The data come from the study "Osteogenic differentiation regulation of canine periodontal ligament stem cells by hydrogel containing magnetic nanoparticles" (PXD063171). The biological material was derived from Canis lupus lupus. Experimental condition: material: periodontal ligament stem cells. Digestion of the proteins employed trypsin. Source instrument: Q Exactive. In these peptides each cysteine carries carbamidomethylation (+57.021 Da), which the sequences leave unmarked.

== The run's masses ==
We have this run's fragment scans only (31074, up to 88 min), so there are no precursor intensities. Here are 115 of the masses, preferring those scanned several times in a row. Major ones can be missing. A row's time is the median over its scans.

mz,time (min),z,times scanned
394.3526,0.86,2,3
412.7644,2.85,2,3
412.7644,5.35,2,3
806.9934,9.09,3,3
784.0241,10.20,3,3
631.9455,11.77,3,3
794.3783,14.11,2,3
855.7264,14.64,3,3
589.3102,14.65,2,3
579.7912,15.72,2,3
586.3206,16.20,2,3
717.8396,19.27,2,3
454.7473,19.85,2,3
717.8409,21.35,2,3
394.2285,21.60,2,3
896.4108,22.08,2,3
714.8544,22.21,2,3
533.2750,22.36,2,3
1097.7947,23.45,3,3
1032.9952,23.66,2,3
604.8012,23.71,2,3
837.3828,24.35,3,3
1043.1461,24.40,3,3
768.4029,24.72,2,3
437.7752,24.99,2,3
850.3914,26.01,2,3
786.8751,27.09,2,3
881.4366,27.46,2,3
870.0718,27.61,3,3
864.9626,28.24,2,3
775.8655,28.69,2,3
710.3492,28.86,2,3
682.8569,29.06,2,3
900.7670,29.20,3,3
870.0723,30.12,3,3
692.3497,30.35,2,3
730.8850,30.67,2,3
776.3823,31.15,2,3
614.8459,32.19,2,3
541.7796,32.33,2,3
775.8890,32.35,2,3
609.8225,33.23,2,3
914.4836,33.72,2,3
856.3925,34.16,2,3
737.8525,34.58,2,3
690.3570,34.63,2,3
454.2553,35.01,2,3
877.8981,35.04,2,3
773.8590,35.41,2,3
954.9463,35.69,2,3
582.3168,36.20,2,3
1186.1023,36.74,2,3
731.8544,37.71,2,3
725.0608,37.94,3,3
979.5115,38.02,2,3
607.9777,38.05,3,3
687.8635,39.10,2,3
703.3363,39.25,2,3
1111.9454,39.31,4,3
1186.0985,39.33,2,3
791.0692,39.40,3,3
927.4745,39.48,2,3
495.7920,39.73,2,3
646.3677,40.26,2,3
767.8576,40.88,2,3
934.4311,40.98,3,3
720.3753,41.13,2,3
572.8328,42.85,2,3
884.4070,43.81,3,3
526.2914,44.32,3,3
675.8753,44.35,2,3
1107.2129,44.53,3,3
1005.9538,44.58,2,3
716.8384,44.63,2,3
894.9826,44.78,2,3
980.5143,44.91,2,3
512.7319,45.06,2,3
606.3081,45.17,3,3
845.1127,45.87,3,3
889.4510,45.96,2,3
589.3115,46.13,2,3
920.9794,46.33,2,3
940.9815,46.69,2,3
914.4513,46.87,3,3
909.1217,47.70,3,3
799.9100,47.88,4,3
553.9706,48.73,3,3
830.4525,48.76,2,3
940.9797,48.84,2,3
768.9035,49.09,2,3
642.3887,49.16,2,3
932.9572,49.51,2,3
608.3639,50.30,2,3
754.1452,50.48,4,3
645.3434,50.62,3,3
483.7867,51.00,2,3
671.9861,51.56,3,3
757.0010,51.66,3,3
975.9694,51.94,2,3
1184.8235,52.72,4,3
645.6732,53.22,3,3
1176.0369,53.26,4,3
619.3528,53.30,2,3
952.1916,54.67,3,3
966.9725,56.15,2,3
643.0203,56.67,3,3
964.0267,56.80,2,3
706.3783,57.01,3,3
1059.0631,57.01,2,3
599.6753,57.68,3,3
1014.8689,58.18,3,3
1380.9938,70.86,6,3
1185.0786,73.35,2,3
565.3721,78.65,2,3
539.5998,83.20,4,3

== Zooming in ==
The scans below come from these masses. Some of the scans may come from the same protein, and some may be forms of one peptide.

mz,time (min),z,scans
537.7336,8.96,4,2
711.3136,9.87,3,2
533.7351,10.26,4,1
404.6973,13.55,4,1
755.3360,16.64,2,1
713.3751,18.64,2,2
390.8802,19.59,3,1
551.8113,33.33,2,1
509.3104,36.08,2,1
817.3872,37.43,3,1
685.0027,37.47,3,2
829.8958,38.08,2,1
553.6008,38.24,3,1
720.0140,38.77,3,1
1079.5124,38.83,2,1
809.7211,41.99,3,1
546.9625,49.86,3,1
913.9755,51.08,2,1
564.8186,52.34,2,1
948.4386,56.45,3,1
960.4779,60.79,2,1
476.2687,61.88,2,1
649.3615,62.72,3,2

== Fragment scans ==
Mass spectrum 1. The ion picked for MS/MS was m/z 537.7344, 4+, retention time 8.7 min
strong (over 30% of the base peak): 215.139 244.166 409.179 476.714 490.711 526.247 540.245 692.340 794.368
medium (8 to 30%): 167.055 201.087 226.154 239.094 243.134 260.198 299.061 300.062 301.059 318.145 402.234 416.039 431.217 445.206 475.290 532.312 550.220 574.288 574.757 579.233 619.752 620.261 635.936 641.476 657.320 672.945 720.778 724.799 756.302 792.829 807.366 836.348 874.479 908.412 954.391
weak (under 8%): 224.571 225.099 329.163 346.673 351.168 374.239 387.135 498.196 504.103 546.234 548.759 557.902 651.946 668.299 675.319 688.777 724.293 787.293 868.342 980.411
Candidate: LEAVSHASDM(ox)HCGYGDSAPK - 0.99
From: Adenylyl cyclase-associated protein (CAP1, A0A8C0YXX5)
Interpreted peaks: 215.139 a2, 226.154 y2-18, 243.134 b2, 244.166 y2, 402.234 y4, 546.234 y10^2, 550.220 y15^3, 574.288 y6, 579.233 y16^3, 619.752 y11^2, 635.936 y18^3, 688.777 y13-64^2, 720.778 y13^2, 756.302 y14^2, 794.368 y8, 836.348 y16-64^2, 868.342 y16^2, 954.391 y9
Likely interfering peptide: HRHPECYVCTDCGTNLK (4+), giving 260.198 y2, 374.239 y3, 475.290 y4, 532.312 y5, 657.320 b5, 692.340 y6, 807.366 y7, 908.412 y8, 980.411 b7

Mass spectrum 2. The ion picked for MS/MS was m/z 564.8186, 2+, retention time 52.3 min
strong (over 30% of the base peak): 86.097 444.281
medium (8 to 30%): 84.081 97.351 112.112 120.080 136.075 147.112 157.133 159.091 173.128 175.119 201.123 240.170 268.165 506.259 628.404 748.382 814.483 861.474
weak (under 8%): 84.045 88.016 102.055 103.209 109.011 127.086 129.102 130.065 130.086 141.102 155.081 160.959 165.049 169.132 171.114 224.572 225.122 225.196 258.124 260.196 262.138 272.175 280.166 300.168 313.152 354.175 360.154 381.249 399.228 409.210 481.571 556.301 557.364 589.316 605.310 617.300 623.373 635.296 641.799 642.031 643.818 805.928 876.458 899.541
Candidate: (+26)-LQLLEPFDK - 0.90
From: Aconitate hydratase, mitochondrial (A0A8C0T162)
Interpreted peaks: 84.045 imm. E-18, 84.081 imm. K-17, 86.097 imm. L/I, 102.055 imm. E, 112.112 a1, 120.080 imm. F, 129.102 y1-18, 130.086 y1-17, 147.112 y1, 240.170 a2, 262.138 y2, 268.165 b2, 360.154 int. PFD, 381.249 b3, 409.210 y3, 506.259 y4, 556.301 precursor-17^2, 617.300 y5-18, 623.373 b5, 635.296 y5, 748.382 y6, 861.474 y7

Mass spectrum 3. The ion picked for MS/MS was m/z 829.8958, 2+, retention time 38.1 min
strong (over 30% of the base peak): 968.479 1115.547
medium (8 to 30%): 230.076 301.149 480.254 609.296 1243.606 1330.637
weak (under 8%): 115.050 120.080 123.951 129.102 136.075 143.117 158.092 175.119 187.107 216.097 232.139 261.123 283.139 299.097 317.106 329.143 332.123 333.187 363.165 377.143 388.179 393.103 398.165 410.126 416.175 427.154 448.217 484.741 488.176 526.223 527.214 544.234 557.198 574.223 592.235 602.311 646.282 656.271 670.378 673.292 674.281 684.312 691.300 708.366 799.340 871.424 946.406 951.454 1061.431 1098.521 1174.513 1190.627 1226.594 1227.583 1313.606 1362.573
Candidate: GGDVSQFPYVEFTGR - 0.99
From: Transmembrane protein 106B (TMEM106B, A0A8C0NNS8)
Interpreted peaks: 115.050 b2, 120.080 imm. F, 136.075 imm. Y, 158.092 y1-17, 175.119 y1, 187.107 int. VS, 216.097 int. SQ, 230.076 b3, 232.139 y2, 261.123 int. PY, 301.149 a4, 329.143 b4, 333.187 y3, 363.165 int. SQF, 388.179 a5, 398.165 b5-18, 416.175 b5, 480.254 y4, 484.741 y8^2, 526.223 b6-18, 544.234 b6, 609.296 y5, 673.292 b7-18, 674.281 b7-17, 691.300 b7, 708.366 y6, 871.424 y7, 951.454 y8-17, 968.479 y8, 1098.521 y9-17, 1115.547 y9, 1243.606 y10, 1313.606 y11-17, 1330.637 y11

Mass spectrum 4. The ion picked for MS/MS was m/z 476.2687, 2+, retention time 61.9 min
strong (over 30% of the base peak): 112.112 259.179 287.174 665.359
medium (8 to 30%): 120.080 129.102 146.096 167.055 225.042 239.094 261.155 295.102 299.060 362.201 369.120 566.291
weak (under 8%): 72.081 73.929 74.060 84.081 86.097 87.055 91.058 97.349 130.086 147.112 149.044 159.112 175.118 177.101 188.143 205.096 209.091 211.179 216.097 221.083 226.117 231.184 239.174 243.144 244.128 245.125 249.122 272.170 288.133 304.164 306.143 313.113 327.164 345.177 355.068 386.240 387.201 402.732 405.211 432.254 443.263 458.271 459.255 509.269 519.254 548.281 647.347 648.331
Candidate: (+26)-FLVGFTNK - 0.80
From: Translocon-associated protein subunit alpha (SSR1, P16967), if the peptide is right
Interpreted peaks: 72.081 imm. V, 74.060 imm. T, 84.081 imm. K-17, 86.097 imm. L/I, 87.055 imm. N, 120.080 imm. F, 129.102 y1-18, 130.086 y1-17, 146.096 a1, 147.112 y1, 177.101 int. GF-28, 205.096 int. GF, 216.097 int. TN, 243.144 y2-18, 244.128 y2-17, 249.122 int. FT, 259.179 a2, 261.155 y2, 287.174 b2, 288.133 int. GFT-18, 304.164 int. VGF, 306.143 int. GFT, 345.177 y3-17, 362.201 y3, 386.240 b3, 405.211 int. VGFT, 443.263 b4, 509.269 y4, 548.281 y5-18, 566.291 y5, 647.347 y6-18, 648.331 y6-17, 665.359 y6

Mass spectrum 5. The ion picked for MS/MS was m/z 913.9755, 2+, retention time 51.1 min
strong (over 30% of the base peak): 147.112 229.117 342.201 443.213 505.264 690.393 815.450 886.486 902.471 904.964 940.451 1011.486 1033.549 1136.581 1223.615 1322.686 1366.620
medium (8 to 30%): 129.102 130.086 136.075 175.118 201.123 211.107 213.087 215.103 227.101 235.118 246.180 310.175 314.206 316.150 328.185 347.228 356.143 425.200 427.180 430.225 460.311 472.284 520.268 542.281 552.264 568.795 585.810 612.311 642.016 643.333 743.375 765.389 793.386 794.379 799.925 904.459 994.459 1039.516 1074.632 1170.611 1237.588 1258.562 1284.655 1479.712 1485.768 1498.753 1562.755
Candidate: (ac)-SVLYVSPHPDAFPSLR - 0.99
From: Valine--tRNA ligase (VARS1, A0A8I3NMY0)
Interpreted peaks: 136.075 imm. Y, 175.118 y1, 201.123 a2, 211.107 b2-18, 213.087 int. PD, 229.117 b2, 235.118 int. PH, 314.206 a3, 342.201 b3, 472.284 y4, 505.264 b4, 520.268 y9^2, 568.795 y10^2, 612.311 y11^2, 690.393 y6, 743.375 y13^2, 799.925 y14^2, 902.471 y8, 904.964 precursor-18^2, 1136.581 y10, 1223.615 y11, 1322.686 y12

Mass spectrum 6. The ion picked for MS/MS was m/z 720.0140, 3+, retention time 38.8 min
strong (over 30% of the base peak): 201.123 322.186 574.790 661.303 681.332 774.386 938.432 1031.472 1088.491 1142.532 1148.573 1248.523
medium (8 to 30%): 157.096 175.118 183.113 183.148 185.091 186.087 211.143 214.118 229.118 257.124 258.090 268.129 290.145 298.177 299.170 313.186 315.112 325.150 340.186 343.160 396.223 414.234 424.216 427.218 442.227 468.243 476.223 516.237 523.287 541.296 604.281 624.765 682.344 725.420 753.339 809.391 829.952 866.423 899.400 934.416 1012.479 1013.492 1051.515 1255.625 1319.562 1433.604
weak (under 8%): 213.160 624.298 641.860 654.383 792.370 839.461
Candidate: EVGGVVLANACGPCIGQWDR - 0.99
From: Aconitate hydratase, mitochondrial (A0A8C0T162)
Interpreted peaks: 157.096 int. VG, 175.118 y1, 186.087 int. AN, 201.123 a2, 213.160 int. VL, 214.118 int. VGG, 229.118 b2, 257.124 int. ANA, 258.090 int. PC, 268.129 b3-18, 290.145 y2, 299.170 int. LAN, 313.186 int. VGGV, 315.112 int. CGP, 325.150 b4-18, 343.160 b4, 414.234 a5, 424.216 b5-18, 442.227 b5, 476.223 y3, 516.237 y8^2, 523.287 b6-18, 541.296 b6, 604.281 y4, 624.765 y10^2, 654.383 b7, 661.303 y5, 725.420 b8, 774.386 y6, 839.461 b9, 934.416 y7, 1031.472 y8, 1088.491 y9, 1248.523 y10, 1319.562 y11, 1433.604 y12

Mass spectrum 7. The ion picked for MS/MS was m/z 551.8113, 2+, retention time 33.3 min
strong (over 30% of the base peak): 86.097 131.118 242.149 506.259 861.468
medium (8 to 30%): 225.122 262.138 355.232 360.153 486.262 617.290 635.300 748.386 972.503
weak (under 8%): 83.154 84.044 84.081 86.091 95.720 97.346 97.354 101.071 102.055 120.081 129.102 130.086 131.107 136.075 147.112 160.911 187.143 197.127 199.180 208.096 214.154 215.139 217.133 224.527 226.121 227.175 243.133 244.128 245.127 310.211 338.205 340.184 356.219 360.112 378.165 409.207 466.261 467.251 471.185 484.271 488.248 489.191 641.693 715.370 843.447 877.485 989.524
Compared with scan 2, the neutral mass is about 26.01 Da lighter. Shared peaks include that scan's y1, y2, y3, y4, y5, y6 and y7. Shifted by that mass: that scan's b2 to 242.149, b3 to 355.232.
Candidate: LQLLEPFDK - 0.99
From: Aconitate hydratase, mitochondrial (A0A8C0T162)
Interpreted peaks: 84.044 imm. E-18, 84.081 imm. K-17, 86.097 imm. L/I, 101.071 imm. Q, 102.055 imm. E, 120.081 imm. F, 129.102 y1-18, 130.086 y1-17, 147.112 y1, 199.180 int. LL-28, 214.154 a2, 215.139 int. LE-28, 217.133 int. PF-28, 225.122 b2-17, 227.175 int. LL, 242.149 b2, 243.133 int. LE, 244.128 y2-18, 245.127 int. PF, 262.138 y2, 338.205 b3-17, 340.184 int. LEP, 355.232 b3, 356.219 int. LLE, 360.153 int. PFD, 409.207 y3, 484.271 int. QLLE, 486.262 y8-18^2, 488.248 y4-18, 506.259 y4, 617.290 y5-18, 635.300 y5, 748.386 y6, 861.468 y7, 972.503 y8-17, 989.524 y8

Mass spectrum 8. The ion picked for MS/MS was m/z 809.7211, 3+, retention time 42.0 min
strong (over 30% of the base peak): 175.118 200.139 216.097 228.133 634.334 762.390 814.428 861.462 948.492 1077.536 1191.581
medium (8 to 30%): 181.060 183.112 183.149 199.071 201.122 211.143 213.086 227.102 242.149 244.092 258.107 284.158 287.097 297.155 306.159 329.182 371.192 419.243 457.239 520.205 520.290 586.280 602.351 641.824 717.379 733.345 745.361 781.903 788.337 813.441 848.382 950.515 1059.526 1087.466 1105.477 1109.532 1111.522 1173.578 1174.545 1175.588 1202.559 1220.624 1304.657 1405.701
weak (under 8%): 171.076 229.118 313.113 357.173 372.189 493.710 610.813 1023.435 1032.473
Candidate: SQIQEFDSSTLNESVQNTIMR - 0.99
From: Protein YIPF (YIPF6, A0A8C0TK17)
Interpreted peaks: 175.118 y1, 199.071 b2-17, 200.139 int. LN-28, 216.097 b2, 228.133 int. LN, 242.149 int. QI, 244.092 int. NE, 258.107 int. QE, 306.159 y2, 329.182 b3, 357.173 int. LNE, 371.192 int. IQE, 419.243 y3, 457.239 b4, 520.205 int. QEFD, 520.290 y4, 586.280 b5, 634.334 y5, 733.345 b6, 745.361 y6-17, 762.390 y6, 848.382 b7, 861.462 y7, 948.492 y8, 1059.526 y9-18, 1077.536 y9, 1105.477 b10-18, 1173.578 y10-18, 1174.545 y10-17, 1191.581 y10, 1304.657 y11, 1405.701 y12

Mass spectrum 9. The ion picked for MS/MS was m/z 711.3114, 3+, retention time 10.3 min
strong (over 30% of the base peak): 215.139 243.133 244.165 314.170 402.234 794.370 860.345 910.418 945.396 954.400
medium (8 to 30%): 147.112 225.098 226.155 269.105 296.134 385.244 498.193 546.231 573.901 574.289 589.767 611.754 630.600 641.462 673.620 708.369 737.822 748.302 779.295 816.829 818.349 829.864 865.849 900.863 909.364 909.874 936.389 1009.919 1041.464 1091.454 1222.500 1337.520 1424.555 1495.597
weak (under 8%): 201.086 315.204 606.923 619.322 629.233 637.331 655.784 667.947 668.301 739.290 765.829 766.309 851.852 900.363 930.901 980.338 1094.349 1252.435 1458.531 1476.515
Against scan 1, this peptide measures about 16.00 Da lighter. Recurring here: that scan's b2, y2, y4, y6, y8, y9 and y10^2. Moved by the same mass, divided by the ion's charge: that scan's y11^2 to 611.754, y14^2 to 748.302, y16^2 to 860.345, y18^3 to 630.600.
Candidate: LEAVSHASDMHCGYGDSAPK - 0.99
From: Adenylyl cyclase-associated protein (CAP1, A0A8C0YXX5)
Interpreted peaks: 147.112 y1, 201.086 int. EA, 215.139 a2, 225.098 int. SH, 226.155 y2-18, 243.133 b2, 244.165 y2, 269.105 int. MH, 296.134 int. SHA, 314.170 b3, 315.204 y3, 402.234 y4, 546.231 y10^2, 574.289 y6, 589.767 b11^2, 606.923 y17^3, 611.754 y11^2, 619.322 b6-18, 630.600 y18^3, 637.331 b6, 708.369 b7, 739.290 y14-18^2, 748.302 y14^2, 794.370 y8, 816.829 y15^2, 860.345 y16^2, 865.849 b16^2, 900.363 b17-18^2, 900.863 y17-18^2, 909.364 b17^2, 909.874 y17^2, 910.418 b9, 936.389 y9-18, 945.396 y18^2, 954.400 y9, 1009.919 y19^2, 1041.464 b10, 1091.454 y10, 1222.500 y11, 1337.520 y12, 1424.555 y13, 1495.597 y14

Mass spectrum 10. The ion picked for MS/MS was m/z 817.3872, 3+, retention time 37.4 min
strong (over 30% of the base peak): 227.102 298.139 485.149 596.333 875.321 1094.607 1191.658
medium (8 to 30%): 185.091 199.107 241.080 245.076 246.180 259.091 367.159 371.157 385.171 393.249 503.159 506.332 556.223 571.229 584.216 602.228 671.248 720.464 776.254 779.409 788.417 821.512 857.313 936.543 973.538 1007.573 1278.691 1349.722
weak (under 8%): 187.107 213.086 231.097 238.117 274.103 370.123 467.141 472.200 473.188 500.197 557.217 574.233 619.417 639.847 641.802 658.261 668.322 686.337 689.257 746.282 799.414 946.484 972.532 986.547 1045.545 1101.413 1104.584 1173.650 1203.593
Candidate: EEEDVSGEPEASPSADTTILFVK - 0.99
From: Translocon-associated protein subunit alpha (SSR1, P16967)
Interpreted peaks: 185.091 int. SP, 187.107 int. VS, 199.107 int. EP-28, 227.102 int. EP, 231.097 a2, 241.080 b2-18, 245.076 int. ED, 246.180 y2, 259.091 b2, 274.103 int. SGE, 298.139 int. PEA, 370.123 b3-18, 371.157 int. SGEP, 385.171 int. PEAS, 393.249 y3, 472.200 int. PSADT, 473.188 int. EEDV, 485.149 b4-18, 503.159 b4, 506.332 y4, 574.233 a5, 584.216 b5-18, 596.333 y11^2, 602.228 b5, 619.417 y5, 639.847 y12^2, 671.248 b6-18, 689.257 b6, 720.464 y6, 746.282 b7, 779.409 y15-18^2, 788.417 y15^2, 821.512 y7, 857.313 b8-18, 875.321 b8, 936.543 y8, 1007.573 y9, 1094.607 y10, 1101.413 b10, 1173.650 y11-18, 1191.658 y11, 1278.691 y12, 1349.722 y13

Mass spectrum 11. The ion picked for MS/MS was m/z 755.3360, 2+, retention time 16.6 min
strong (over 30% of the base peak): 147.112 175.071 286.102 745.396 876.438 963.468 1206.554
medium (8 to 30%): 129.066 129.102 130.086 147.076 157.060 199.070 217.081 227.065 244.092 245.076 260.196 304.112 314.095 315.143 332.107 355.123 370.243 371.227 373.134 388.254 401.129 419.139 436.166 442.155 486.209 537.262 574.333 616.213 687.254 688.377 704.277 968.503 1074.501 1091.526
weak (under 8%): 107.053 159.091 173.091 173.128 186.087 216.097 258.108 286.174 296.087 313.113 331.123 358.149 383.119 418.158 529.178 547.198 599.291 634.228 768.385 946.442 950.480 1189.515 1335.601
Candidate: SSEDQSMGNWQIK - 0.99
From: Prelamin-A/C (LMNA, A0A8C0TCD0)
Interpreted peaks: 129.102 y1-18, 130.086 y1-17, 147.076 a2, 147.112 y1, 157.060 b2-18, 159.091 imm. W, 175.071 b2, 199.070 int. SE-18, 216.097 int. QS, 217.081 int. SE, 227.065 int. ED-18, 244.092 int. DQ, 245.076 int. ED, 260.196 y2, 286.102 b3-18, 304.112 b3, 313.113 int. DQS-18, 314.095 int. SED-18, 315.143 int. WQ, 331.123 int. DQS, 332.107 int. SED, 355.123 int. EDQ-18, 358.149 int. GNW, 370.243 y3-18, 371.227 y3-17, 373.134 int. EDQ, 388.254 y3, 401.129 b4-18, 419.139 b4, 486.209 int. GNWQ, 537.262 y9-18^2, 547.198 b5, 574.333 y4, 616.213 b6-18, 634.228 b6, 688.377 y5, 745.396 y6, 876.438 y7, 946.442 y8-17, 963.468 y8, 1074.501 y9-17, 1091.526 y9, 1206.554 y10, 1335.601 y11

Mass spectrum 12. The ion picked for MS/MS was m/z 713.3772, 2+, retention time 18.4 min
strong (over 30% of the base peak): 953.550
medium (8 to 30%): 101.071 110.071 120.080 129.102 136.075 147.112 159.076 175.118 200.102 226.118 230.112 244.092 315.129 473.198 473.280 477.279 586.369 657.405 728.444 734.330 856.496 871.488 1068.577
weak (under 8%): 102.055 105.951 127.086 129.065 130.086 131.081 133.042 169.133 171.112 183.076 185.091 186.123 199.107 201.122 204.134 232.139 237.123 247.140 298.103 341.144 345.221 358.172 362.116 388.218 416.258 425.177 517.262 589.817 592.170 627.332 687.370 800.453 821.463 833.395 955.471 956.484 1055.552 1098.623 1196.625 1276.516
Candidate: SAAQDPQAALGALGR - 0.99
From: Valine--tRNA ligase (VARS1, A0A8I3NMY0)
Interpreted peaks: 101.071 imm. Q, 129.065 int. GA, 131.081 a2, 159.076 b2, 171.112 int. LG, 175.118 y1, 200.102 int. AQ, 226.118 int. PQ, 230.112 b3, 232.139 y2, 244.092 int. QD, 315.129 int. AQD, 341.144 b4-17, 345.221 y3, 358.172 b4, 416.258 y4, 473.198 b5, 473.280 y5, 477.279 y10^2, 586.369 y6, 589.817 y12-18^2, 657.405 y7, 728.444 y8, 856.496 y9, 953.550 y10, 1068.577 y11, 1196.625 y12

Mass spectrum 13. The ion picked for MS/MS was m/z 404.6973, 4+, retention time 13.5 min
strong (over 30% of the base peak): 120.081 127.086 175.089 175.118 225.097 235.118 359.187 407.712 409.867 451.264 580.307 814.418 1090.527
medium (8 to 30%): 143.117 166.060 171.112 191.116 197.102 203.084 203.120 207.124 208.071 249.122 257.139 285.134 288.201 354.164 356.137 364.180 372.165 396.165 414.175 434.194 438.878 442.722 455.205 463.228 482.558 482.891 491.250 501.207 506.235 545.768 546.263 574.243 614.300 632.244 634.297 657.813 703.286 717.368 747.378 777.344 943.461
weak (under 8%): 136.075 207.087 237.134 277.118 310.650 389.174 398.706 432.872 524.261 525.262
Candidate: VAMSHFEPHEYIR - 0.99
From: Aconitate hydratase, mitochondrial (A0A8C0T162)
Interpreted peaks: 120.081 imm. F, 136.075 imm. Y, 143.117 a2, 171.112 b2, 175.089 int. AM-28, 175.118 y1, 197.102 int. SH-28, 203.084 int. AM, 207.087 int. SH-18, 207.124 int. PH-28, 225.097 int. SH, 235.118 int. PH, 249.122 int. FE-28, 257.139 int. HF-28, 277.118 int. FE, 285.134 int. HF, 288.201 y2, 356.137 int. MSH, 359.187 y5^2, 364.180 y8^3, 372.165 int. SHF, 389.174 b10^3, 396.165 int. HFE-18, 398.706 y6-18^2, 407.712 y6^2, 409.867 y9^3, 414.175 int. HFE, 438.878 y10^3, 451.264 y3, 463.228 y7-18^2, 482.558 y11^3, 482.891 y11^3+i, 501.207 int. SHFE, 506.235 y12^3, 545.768 y8^2, 580.307 y4, 614.300 y9^2, 657.813 y10^2, 717.368 y5, 814.418 y6, 943.461 y7, 1090.527 y8

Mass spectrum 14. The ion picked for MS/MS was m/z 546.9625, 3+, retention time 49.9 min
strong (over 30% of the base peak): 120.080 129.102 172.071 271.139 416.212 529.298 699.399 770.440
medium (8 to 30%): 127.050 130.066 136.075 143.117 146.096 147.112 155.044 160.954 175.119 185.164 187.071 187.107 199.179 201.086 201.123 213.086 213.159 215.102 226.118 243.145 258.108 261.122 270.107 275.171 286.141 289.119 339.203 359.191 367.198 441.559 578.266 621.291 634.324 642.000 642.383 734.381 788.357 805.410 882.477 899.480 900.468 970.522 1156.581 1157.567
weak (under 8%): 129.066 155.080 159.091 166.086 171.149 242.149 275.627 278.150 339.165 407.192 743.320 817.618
Candidate: GNVLVDAAEAGLLGPDK - 0.99
From: Synaptotagmin 11 (SYT11, A0A8C0PPA7)
Interpreted peaks: 129.066 int. AG, 129.102 y1-18, 147.112 y1, 155.044 b2-17, 155.080 int. GP, 172.071 b2, 185.164 int. VL-28, 187.071 int. DA, 187.107 int. VD-28, 201.086 int. AE, 213.086 int. PD, 213.159 int. VL, 215.102 int. VD, 242.149 int. AGL, 243.145 a3, 258.108 int. DAA, 270.107 int. GPD, 271.139 b3, 286.141 int. VDA, 359.191 y3, 367.198 b4-17, 416.212 y4, 529.298 y5, 642.383 y6, 699.399 y7, 770.440 y8, 899.480 y9, 970.522 y10, 1156.581 y12

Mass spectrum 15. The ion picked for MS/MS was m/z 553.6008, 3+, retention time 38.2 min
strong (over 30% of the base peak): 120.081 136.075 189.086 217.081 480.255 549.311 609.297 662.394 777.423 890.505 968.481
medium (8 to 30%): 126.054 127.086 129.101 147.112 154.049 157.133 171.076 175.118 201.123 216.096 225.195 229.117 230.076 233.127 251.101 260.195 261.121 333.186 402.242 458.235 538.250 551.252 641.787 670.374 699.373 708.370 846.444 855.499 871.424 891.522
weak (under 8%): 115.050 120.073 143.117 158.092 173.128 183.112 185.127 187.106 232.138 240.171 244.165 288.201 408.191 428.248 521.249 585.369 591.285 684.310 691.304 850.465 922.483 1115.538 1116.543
The same neutral mass as scan 3, in a different charge state and at about the same time. Shared peaks include scan 3's y2, y3, y4, y5, y6, y7, y8 and y9.
Candidate: GGDVSQFPYVEFTGR - 0.99
From: Transmembrane protein 106B (TMEM106B, A0A8C0NNS8)
Interpreted peaks: 115.050 b2, 120.081 imm. F, 136.075 imm. Y, 158.092 y1-17, 175.118 y1, 230.076 b3, 232.138 y2, 333.186 y3, 408.191 int. FPY, 480.255 y4, 591.285 y5-18, 609.297 y5, 691.304 b7, 708.370 y6, 871.424 y7, 968.481 y8, 1115.538 y9, 1116.543 y9+i

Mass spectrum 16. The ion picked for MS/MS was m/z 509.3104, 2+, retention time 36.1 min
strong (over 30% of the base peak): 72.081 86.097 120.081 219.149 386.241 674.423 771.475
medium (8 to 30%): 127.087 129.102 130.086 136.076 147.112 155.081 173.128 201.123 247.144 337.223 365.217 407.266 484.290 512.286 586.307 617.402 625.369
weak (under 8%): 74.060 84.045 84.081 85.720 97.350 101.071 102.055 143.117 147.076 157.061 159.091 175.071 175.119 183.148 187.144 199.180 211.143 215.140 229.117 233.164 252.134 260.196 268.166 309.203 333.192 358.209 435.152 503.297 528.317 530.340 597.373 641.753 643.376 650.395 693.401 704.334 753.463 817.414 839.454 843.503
Candidate: FVPGPLFLK - 0.99
From: Glutathione S-transferase (LOC479912, A0A8P0SFQ7)
Interpreted peaks: 72.081 imm. V, 84.081 imm. K-17, 86.097 imm. L/I, 120.081 imm. F, 127.087 int. PG-28, 129.102 y1-18, 130.086 y1-17, 147.112 y1, 155.081 int. PG, 183.148 int. PL-28, 211.143 int. PL, 219.149 a2, 247.144 b2, 252.134 int. PGP, 260.196 y2, 268.166 int. GPL, 309.203 y5^2, 358.209 int. PLF, 365.217 int. PGPL, 386.241 y7^2, 407.266 y3, 512.286 int. PGPLF, 617.402 y5, 625.369 int. PGPLFL, 674.423 y6, 771.475 y7

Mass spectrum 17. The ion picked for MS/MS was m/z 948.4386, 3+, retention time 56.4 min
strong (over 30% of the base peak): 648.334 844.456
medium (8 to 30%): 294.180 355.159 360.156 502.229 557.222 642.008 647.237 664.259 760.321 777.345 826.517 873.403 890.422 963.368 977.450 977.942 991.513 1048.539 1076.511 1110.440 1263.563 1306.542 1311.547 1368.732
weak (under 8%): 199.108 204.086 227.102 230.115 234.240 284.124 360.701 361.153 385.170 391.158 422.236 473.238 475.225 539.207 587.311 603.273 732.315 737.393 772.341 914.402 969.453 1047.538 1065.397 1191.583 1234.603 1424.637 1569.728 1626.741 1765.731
Candidate: SSEM(ox)NVLIPTEGGDYNEFPVPEQFK - 0.90
From: Adenylyl cyclase-associated protein (CAP1, A0A8C0YXX5)
Interpreted peaks: 199.108 int. PT, 227.102 int. PE, 294.180 y2, 355.159 int. PEQ, 361.153 int. M(ox)NV, 385.170 int. PTEG, 391.158 int. NEF, 422.236 y3, 473.238 int. EFPV, 502.229 int. PEQF, 557.222 int. PTEGGD, 647.237 b6-17, 648.334 y5, 664.259 b6, 760.321 b7-17, 777.345 b7, 844.456 y7, 873.403 b8-17, 890.422 b8, 969.453 b9-18, 977.450 y17^2, 991.513 y8, 1234.603 y10, 1569.728 y13, 1626.741 y14

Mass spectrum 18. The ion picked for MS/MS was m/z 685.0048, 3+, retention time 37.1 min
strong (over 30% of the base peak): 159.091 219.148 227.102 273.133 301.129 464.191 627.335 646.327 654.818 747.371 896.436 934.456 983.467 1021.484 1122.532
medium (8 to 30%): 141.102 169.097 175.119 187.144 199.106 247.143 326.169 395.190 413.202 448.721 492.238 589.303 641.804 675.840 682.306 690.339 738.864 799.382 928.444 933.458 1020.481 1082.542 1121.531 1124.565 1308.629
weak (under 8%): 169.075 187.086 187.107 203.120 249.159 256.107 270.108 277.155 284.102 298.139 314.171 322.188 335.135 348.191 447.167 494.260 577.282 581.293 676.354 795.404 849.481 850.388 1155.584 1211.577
Candidate: NWYLPAPEVSPGDPAHFR - 0.99
From: Endoplasmic reticulum metallopeptidase 1 (A0A8C0QL26)
Interpreted peaks: 141.102 int. PA-28, 159.091 imm. W, 169.097 int. PA, 175.119 y1, 187.107 int. VS, 199.106 int. PE-28, 227.102 int. PE, 249.159 int. YL-28, 270.108 int. PGD, 273.133 a2, 277.155 int. YL, 284.102 b2-17, 298.139 int. APE, 301.129 b2, 314.171 y5^2, 322.188 y2, 326.169 int. PEV, 395.190 int. PAPE, 413.202 int. PEVS, 447.167 b3-17, 448.721 y8^2, 464.191 b3, 492.238 y9^2, 494.260 int. PAPEV, 577.282 b4, 581.293 int. PAPEVS, 627.335 y5, 654.818 y12^2, 690.339 y13^2, 738.864 y14^2, 795.404 y15^2, 799.382 y7, 896.436 y8, 983.467 y9, 1082.542 y10, 1211.577 y11, 1308.629 y12
Likely interfering peptide: VFTSWTGGGAAASR (2+), giving 247.143 b2, 348.191 b3, 589.303 y7, 646.327 y8, 747.371 y9, 933.458 y10, 1020.481 y11, 1121.531 y12

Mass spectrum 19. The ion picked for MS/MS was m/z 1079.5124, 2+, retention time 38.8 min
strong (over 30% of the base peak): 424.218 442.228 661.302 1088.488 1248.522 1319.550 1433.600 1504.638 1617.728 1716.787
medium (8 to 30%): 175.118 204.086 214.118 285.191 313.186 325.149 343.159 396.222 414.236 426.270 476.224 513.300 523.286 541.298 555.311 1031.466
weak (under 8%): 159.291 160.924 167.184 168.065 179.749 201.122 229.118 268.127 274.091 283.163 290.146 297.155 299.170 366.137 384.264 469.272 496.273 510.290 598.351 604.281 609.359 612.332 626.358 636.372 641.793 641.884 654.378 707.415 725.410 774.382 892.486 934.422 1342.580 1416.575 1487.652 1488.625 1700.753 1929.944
Same neutral mass as scan 6, at another charge and at about the same time. The peaks in common include that scan's y5, y6, y7, y8, y9, y10, y11 and y12.
Candidate: EVGGVVLANACGPCIGQWDR - 0.99
From: Aconitate hydratase, mitochondrial (A0A8C0T162)
Interpreted peaks: 175.118 y1, 201.122 a2, 214.118 int. VGG, 229.118 b2, 268.127 b3-18, 290.146 y2, 299.170 int. LAN, 313.186 int. VGGV, 325.149 b4-18, 343.159 b4, 414.236 a5, 424.218 b5-18, 442.228 b5, 476.224 y3, 513.300 a6, 523.286 b6-18, 541.298 b6, 604.281 y4, 636.372 b7-18, 654.378 b7, 661.302 y5, 707.415 b8-18, 725.410 b8, 774.382 y6, 892.486 b10-18, 934.422 y7, 1031.466 y8, 1088.488 y9, 1248.522 y10, 1319.550 y11, 1416.575 y12-17, 1433.600 y12, 1504.638 y13, 1617.728 y14, 1716.787 y15

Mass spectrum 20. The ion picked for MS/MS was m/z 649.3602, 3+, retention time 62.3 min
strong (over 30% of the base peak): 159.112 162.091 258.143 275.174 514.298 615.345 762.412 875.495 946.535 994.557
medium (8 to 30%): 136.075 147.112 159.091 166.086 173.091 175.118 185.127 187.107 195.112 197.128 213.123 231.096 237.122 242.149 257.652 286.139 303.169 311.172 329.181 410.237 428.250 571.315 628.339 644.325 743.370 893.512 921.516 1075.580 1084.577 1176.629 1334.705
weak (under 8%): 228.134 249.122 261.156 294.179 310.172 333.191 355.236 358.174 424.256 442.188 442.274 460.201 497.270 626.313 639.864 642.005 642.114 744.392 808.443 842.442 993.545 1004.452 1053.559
Candidate: SVAAVLAGTTEAIFTPLER - 0.99
From: Solute carrier family 25 member 51 (SLC25A51, A0A8I3NP86)
Interpreted peaks: 159.112 a2, 175.118 y1, 185.127 int. LA, 187.107 b2, 231.096 int. TE, 242.149 int. VAA, 249.122 int. FT, 257.652 y4^2, 258.143 b3, 311.172 b4-18, 329.181 b4, 355.236 int. AAVL, 410.237 b5-18, 428.250 b5, 497.270 y4-17, 514.298 y4, 615.345 y5, 762.412 y6, 875.495 y7, 946.535 y8, 1053.559 b12-18, 1075.580 y9, 1176.629 y10, 1334.705 y12

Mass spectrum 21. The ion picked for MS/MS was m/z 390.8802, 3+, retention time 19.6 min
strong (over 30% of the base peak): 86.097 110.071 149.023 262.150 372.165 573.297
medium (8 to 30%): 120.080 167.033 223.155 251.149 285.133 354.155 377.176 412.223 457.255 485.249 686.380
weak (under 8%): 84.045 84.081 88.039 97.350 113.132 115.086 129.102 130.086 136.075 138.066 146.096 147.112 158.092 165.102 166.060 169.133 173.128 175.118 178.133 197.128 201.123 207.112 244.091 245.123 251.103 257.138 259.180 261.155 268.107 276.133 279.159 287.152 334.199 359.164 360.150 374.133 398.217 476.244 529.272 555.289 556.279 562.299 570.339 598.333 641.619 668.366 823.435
Candidate: FSQLPLHSNK - 0.45
From: Transmembrane protein 106B (TMEM106B, A0A8C0NNS8), if the peptide is right
Interpreted peaks: 84.045 imm. Q-17, 84.081 imm. K-17, 86.097 imm. L/I, 110.071 imm. H, 120.080 imm. F, 129.102 y1-18, 130.086 y1-17, 147.112 y1, 207.112 a2, 223.155 int. LH-28, 251.149 int. LH, 261.155 y2, 412.223 b7^2, 476.244 b4, 485.249 y4, 555.289 b5-18, 556.279 b5-17, 573.297 b5, 598.333 y5, 668.366 b6-18, 686.380 b6, 823.435 b7

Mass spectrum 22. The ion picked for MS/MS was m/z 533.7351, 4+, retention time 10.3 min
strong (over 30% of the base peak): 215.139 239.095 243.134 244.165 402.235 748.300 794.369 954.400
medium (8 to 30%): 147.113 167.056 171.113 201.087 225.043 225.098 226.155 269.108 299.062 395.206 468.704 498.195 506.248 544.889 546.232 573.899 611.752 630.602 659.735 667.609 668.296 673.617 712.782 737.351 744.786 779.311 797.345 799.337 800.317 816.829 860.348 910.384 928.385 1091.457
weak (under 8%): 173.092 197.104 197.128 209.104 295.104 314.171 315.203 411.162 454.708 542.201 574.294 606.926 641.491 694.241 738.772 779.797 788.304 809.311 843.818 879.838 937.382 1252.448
The same neutral mass as scan 9, in a different charge state and at about the same time. Shared peaks include scan 9's y10, y10^2, y11^2, y14^2, y15^2, y16^2, y17^3 and y18^3.
Candidate: LEAVSHASDMHCGYGDSAPK - 0.99
From: Adenylyl cyclase-associated protein (CAP1, A0A8C0YXX5)
Interpreted peaks: 147.113 y1, 171.113 int. AV, 173.092 int. EA-28, 197.104 int. SH-28, 201.087 int. EA, 209.104 int. HA, 215.139 a2, 225.098 int. SH, 226.155 y2-18, 243.134 b2, 244.165 y2, 269.108 int. MH, 314.171 b3, 315.203 y3, 395.206 int. AVSH, 402.235 y4, 411.162 int. HASD, 544.889 y15^3, 546.232 y10^2, 573.899 y16^3, 606.926 y17^3, 611.752 y11^2, 630.602 y18^3, 673.617 y19^3, 712.782 y13^2, 737.351 y7, 748.300 y14^2, 794.369 y8, 799.337 b15-18^2, 816.829 y15^2, 860.348 y16^2, 954.400 y9, 1091.457 y10

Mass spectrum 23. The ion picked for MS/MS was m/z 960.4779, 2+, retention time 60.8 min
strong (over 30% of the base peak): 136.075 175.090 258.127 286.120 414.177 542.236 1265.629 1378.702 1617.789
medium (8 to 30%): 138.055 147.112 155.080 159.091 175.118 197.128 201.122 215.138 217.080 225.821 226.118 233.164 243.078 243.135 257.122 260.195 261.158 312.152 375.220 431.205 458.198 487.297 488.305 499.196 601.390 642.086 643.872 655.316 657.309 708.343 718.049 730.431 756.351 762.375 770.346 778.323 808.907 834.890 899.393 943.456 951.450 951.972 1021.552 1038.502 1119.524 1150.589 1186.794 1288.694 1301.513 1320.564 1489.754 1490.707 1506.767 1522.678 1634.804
Candidate: (+26)-MQQQLDEYQELLDIK - 0.90
From: Prelamin-A/C (LMNA, A0A8C0TCD0)
Interpreted peaks: 136.075 imm. Y, 147.112 y1, 257.122 int. QQ, 258.127 a2, 260.195 y2, 286.120 b2, 375.220 y3, 414.177 b3, 488.305 y4, 542.236 b4, 601.390 y5, 655.316 b5, 730.431 y6, 770.346 b6, 808.907 y13-18^2, 899.393 b7, 1021.552 y8, 1150.589 y9, 1265.629 y10, 1378.702 y11, 1506.767 y12, 1617.789 y13-17, 1634.804 y13

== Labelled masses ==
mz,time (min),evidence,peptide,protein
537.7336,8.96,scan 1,LEAVSHASDM(ox)HCGYGDSAPK,CAP1
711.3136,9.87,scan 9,LEAVSHASDMHCGYGDSAPK,CAP1
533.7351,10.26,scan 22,LEAVSHASDMHCGYGDSAPK,CAP1
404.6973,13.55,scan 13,VAMSHFEPHEYIR,"Aconitate hydratase, mitochondrial (A0A8C0T162)"
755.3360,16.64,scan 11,SSEDQSMGNWQIK,LMNA
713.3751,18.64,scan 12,SAAQDPQAALGALGR,VARS1
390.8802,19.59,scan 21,FSQLPLHSNK (only a guess),"TMEM106B, if the peptide is right"
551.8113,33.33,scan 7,LQLLEPFDK,"Aconitate hydratase, mitochondrial (A0A8C0T162)"
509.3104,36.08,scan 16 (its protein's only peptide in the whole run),FVPGPLFLK,Glutathione S-transferase (A0A8P0SFQ7) (rests on one peptide)
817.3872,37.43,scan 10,EEEDVSGEPEASPSADTTILFVK,SSR1
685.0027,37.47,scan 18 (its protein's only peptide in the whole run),NWYLPAPEVSPGDPAHFR,Endoplasmic reticulum metallopeptidase 1 (A0A8C0QL26) (rests on one peptide)
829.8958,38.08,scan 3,GGDVSQFPYVEFTGR,TMEM106B
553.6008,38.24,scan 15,GGDVSQFPYVEFTGR,TMEM106B
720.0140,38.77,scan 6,EVGGVVLANACGPCIGQWDR,"Aconitate hydratase, mitochondrial (A0A8C0T162)"
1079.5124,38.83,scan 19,EVGGVVLANACGPCIGQWDR,"Aconitate hydratase, mitochondrial (A0A8C0T162)"
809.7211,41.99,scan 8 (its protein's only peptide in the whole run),SQIQEFDSSTLNESVQNTIMR,YIPF6 (rests on one peptide)
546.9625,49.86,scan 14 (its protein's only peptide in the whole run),GNVLVDAAEAGLLGPDK,SYT11 (rests on one peptide)
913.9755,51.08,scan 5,(ac)-SVLYVSPHPDAFPSLR,VARS1
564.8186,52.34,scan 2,(+26)-LQLLEPFDK,"Aconitate hydratase, mitochondrial (A0A8C0T162)"
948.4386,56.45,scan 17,SSEM(ox)NVLIPTEGGDYNEFPVPEQFK,CAP1
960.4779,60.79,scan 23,(+26)-MQQQLDEYQELLDIK,LMNA
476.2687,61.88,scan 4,(+26)-FLVGFTNK (uncertain),"SSR1, if the peptide is right"
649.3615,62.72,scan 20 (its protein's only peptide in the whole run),SVAAVLAGTTEAIFTPLER,SLC25A51 (rests on one peptide)

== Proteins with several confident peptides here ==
- Scans 1, 9, 17 and 22: 2 peptides of Adenylyl cyclase-associated protein (CAP1, A0A8C0YXX5). These scans cover residues 18-37 and 434-458 of its 475 residues.
- Scans 2, 6, 7, 13 and 19: 3 peptides of Aconitate hydratase, mitochondrial (A0A8C0T162). These scans cover residues 36-48, 442-461 and 569-577 of its 820 residues.
- Scans 5 and 12: 2 peptides of Valine--tRNA ligase (VARS1, A0A8I3NMY0). These scans cover residues 2-17 and 123-137 of its 1264 residues.
- Scans 11 and 23: 2 peptides of Prelamin-A/C (LMNA, A0A8C0TCD0). These scans cover residues 352-366 and 459-471 of its 665 residues.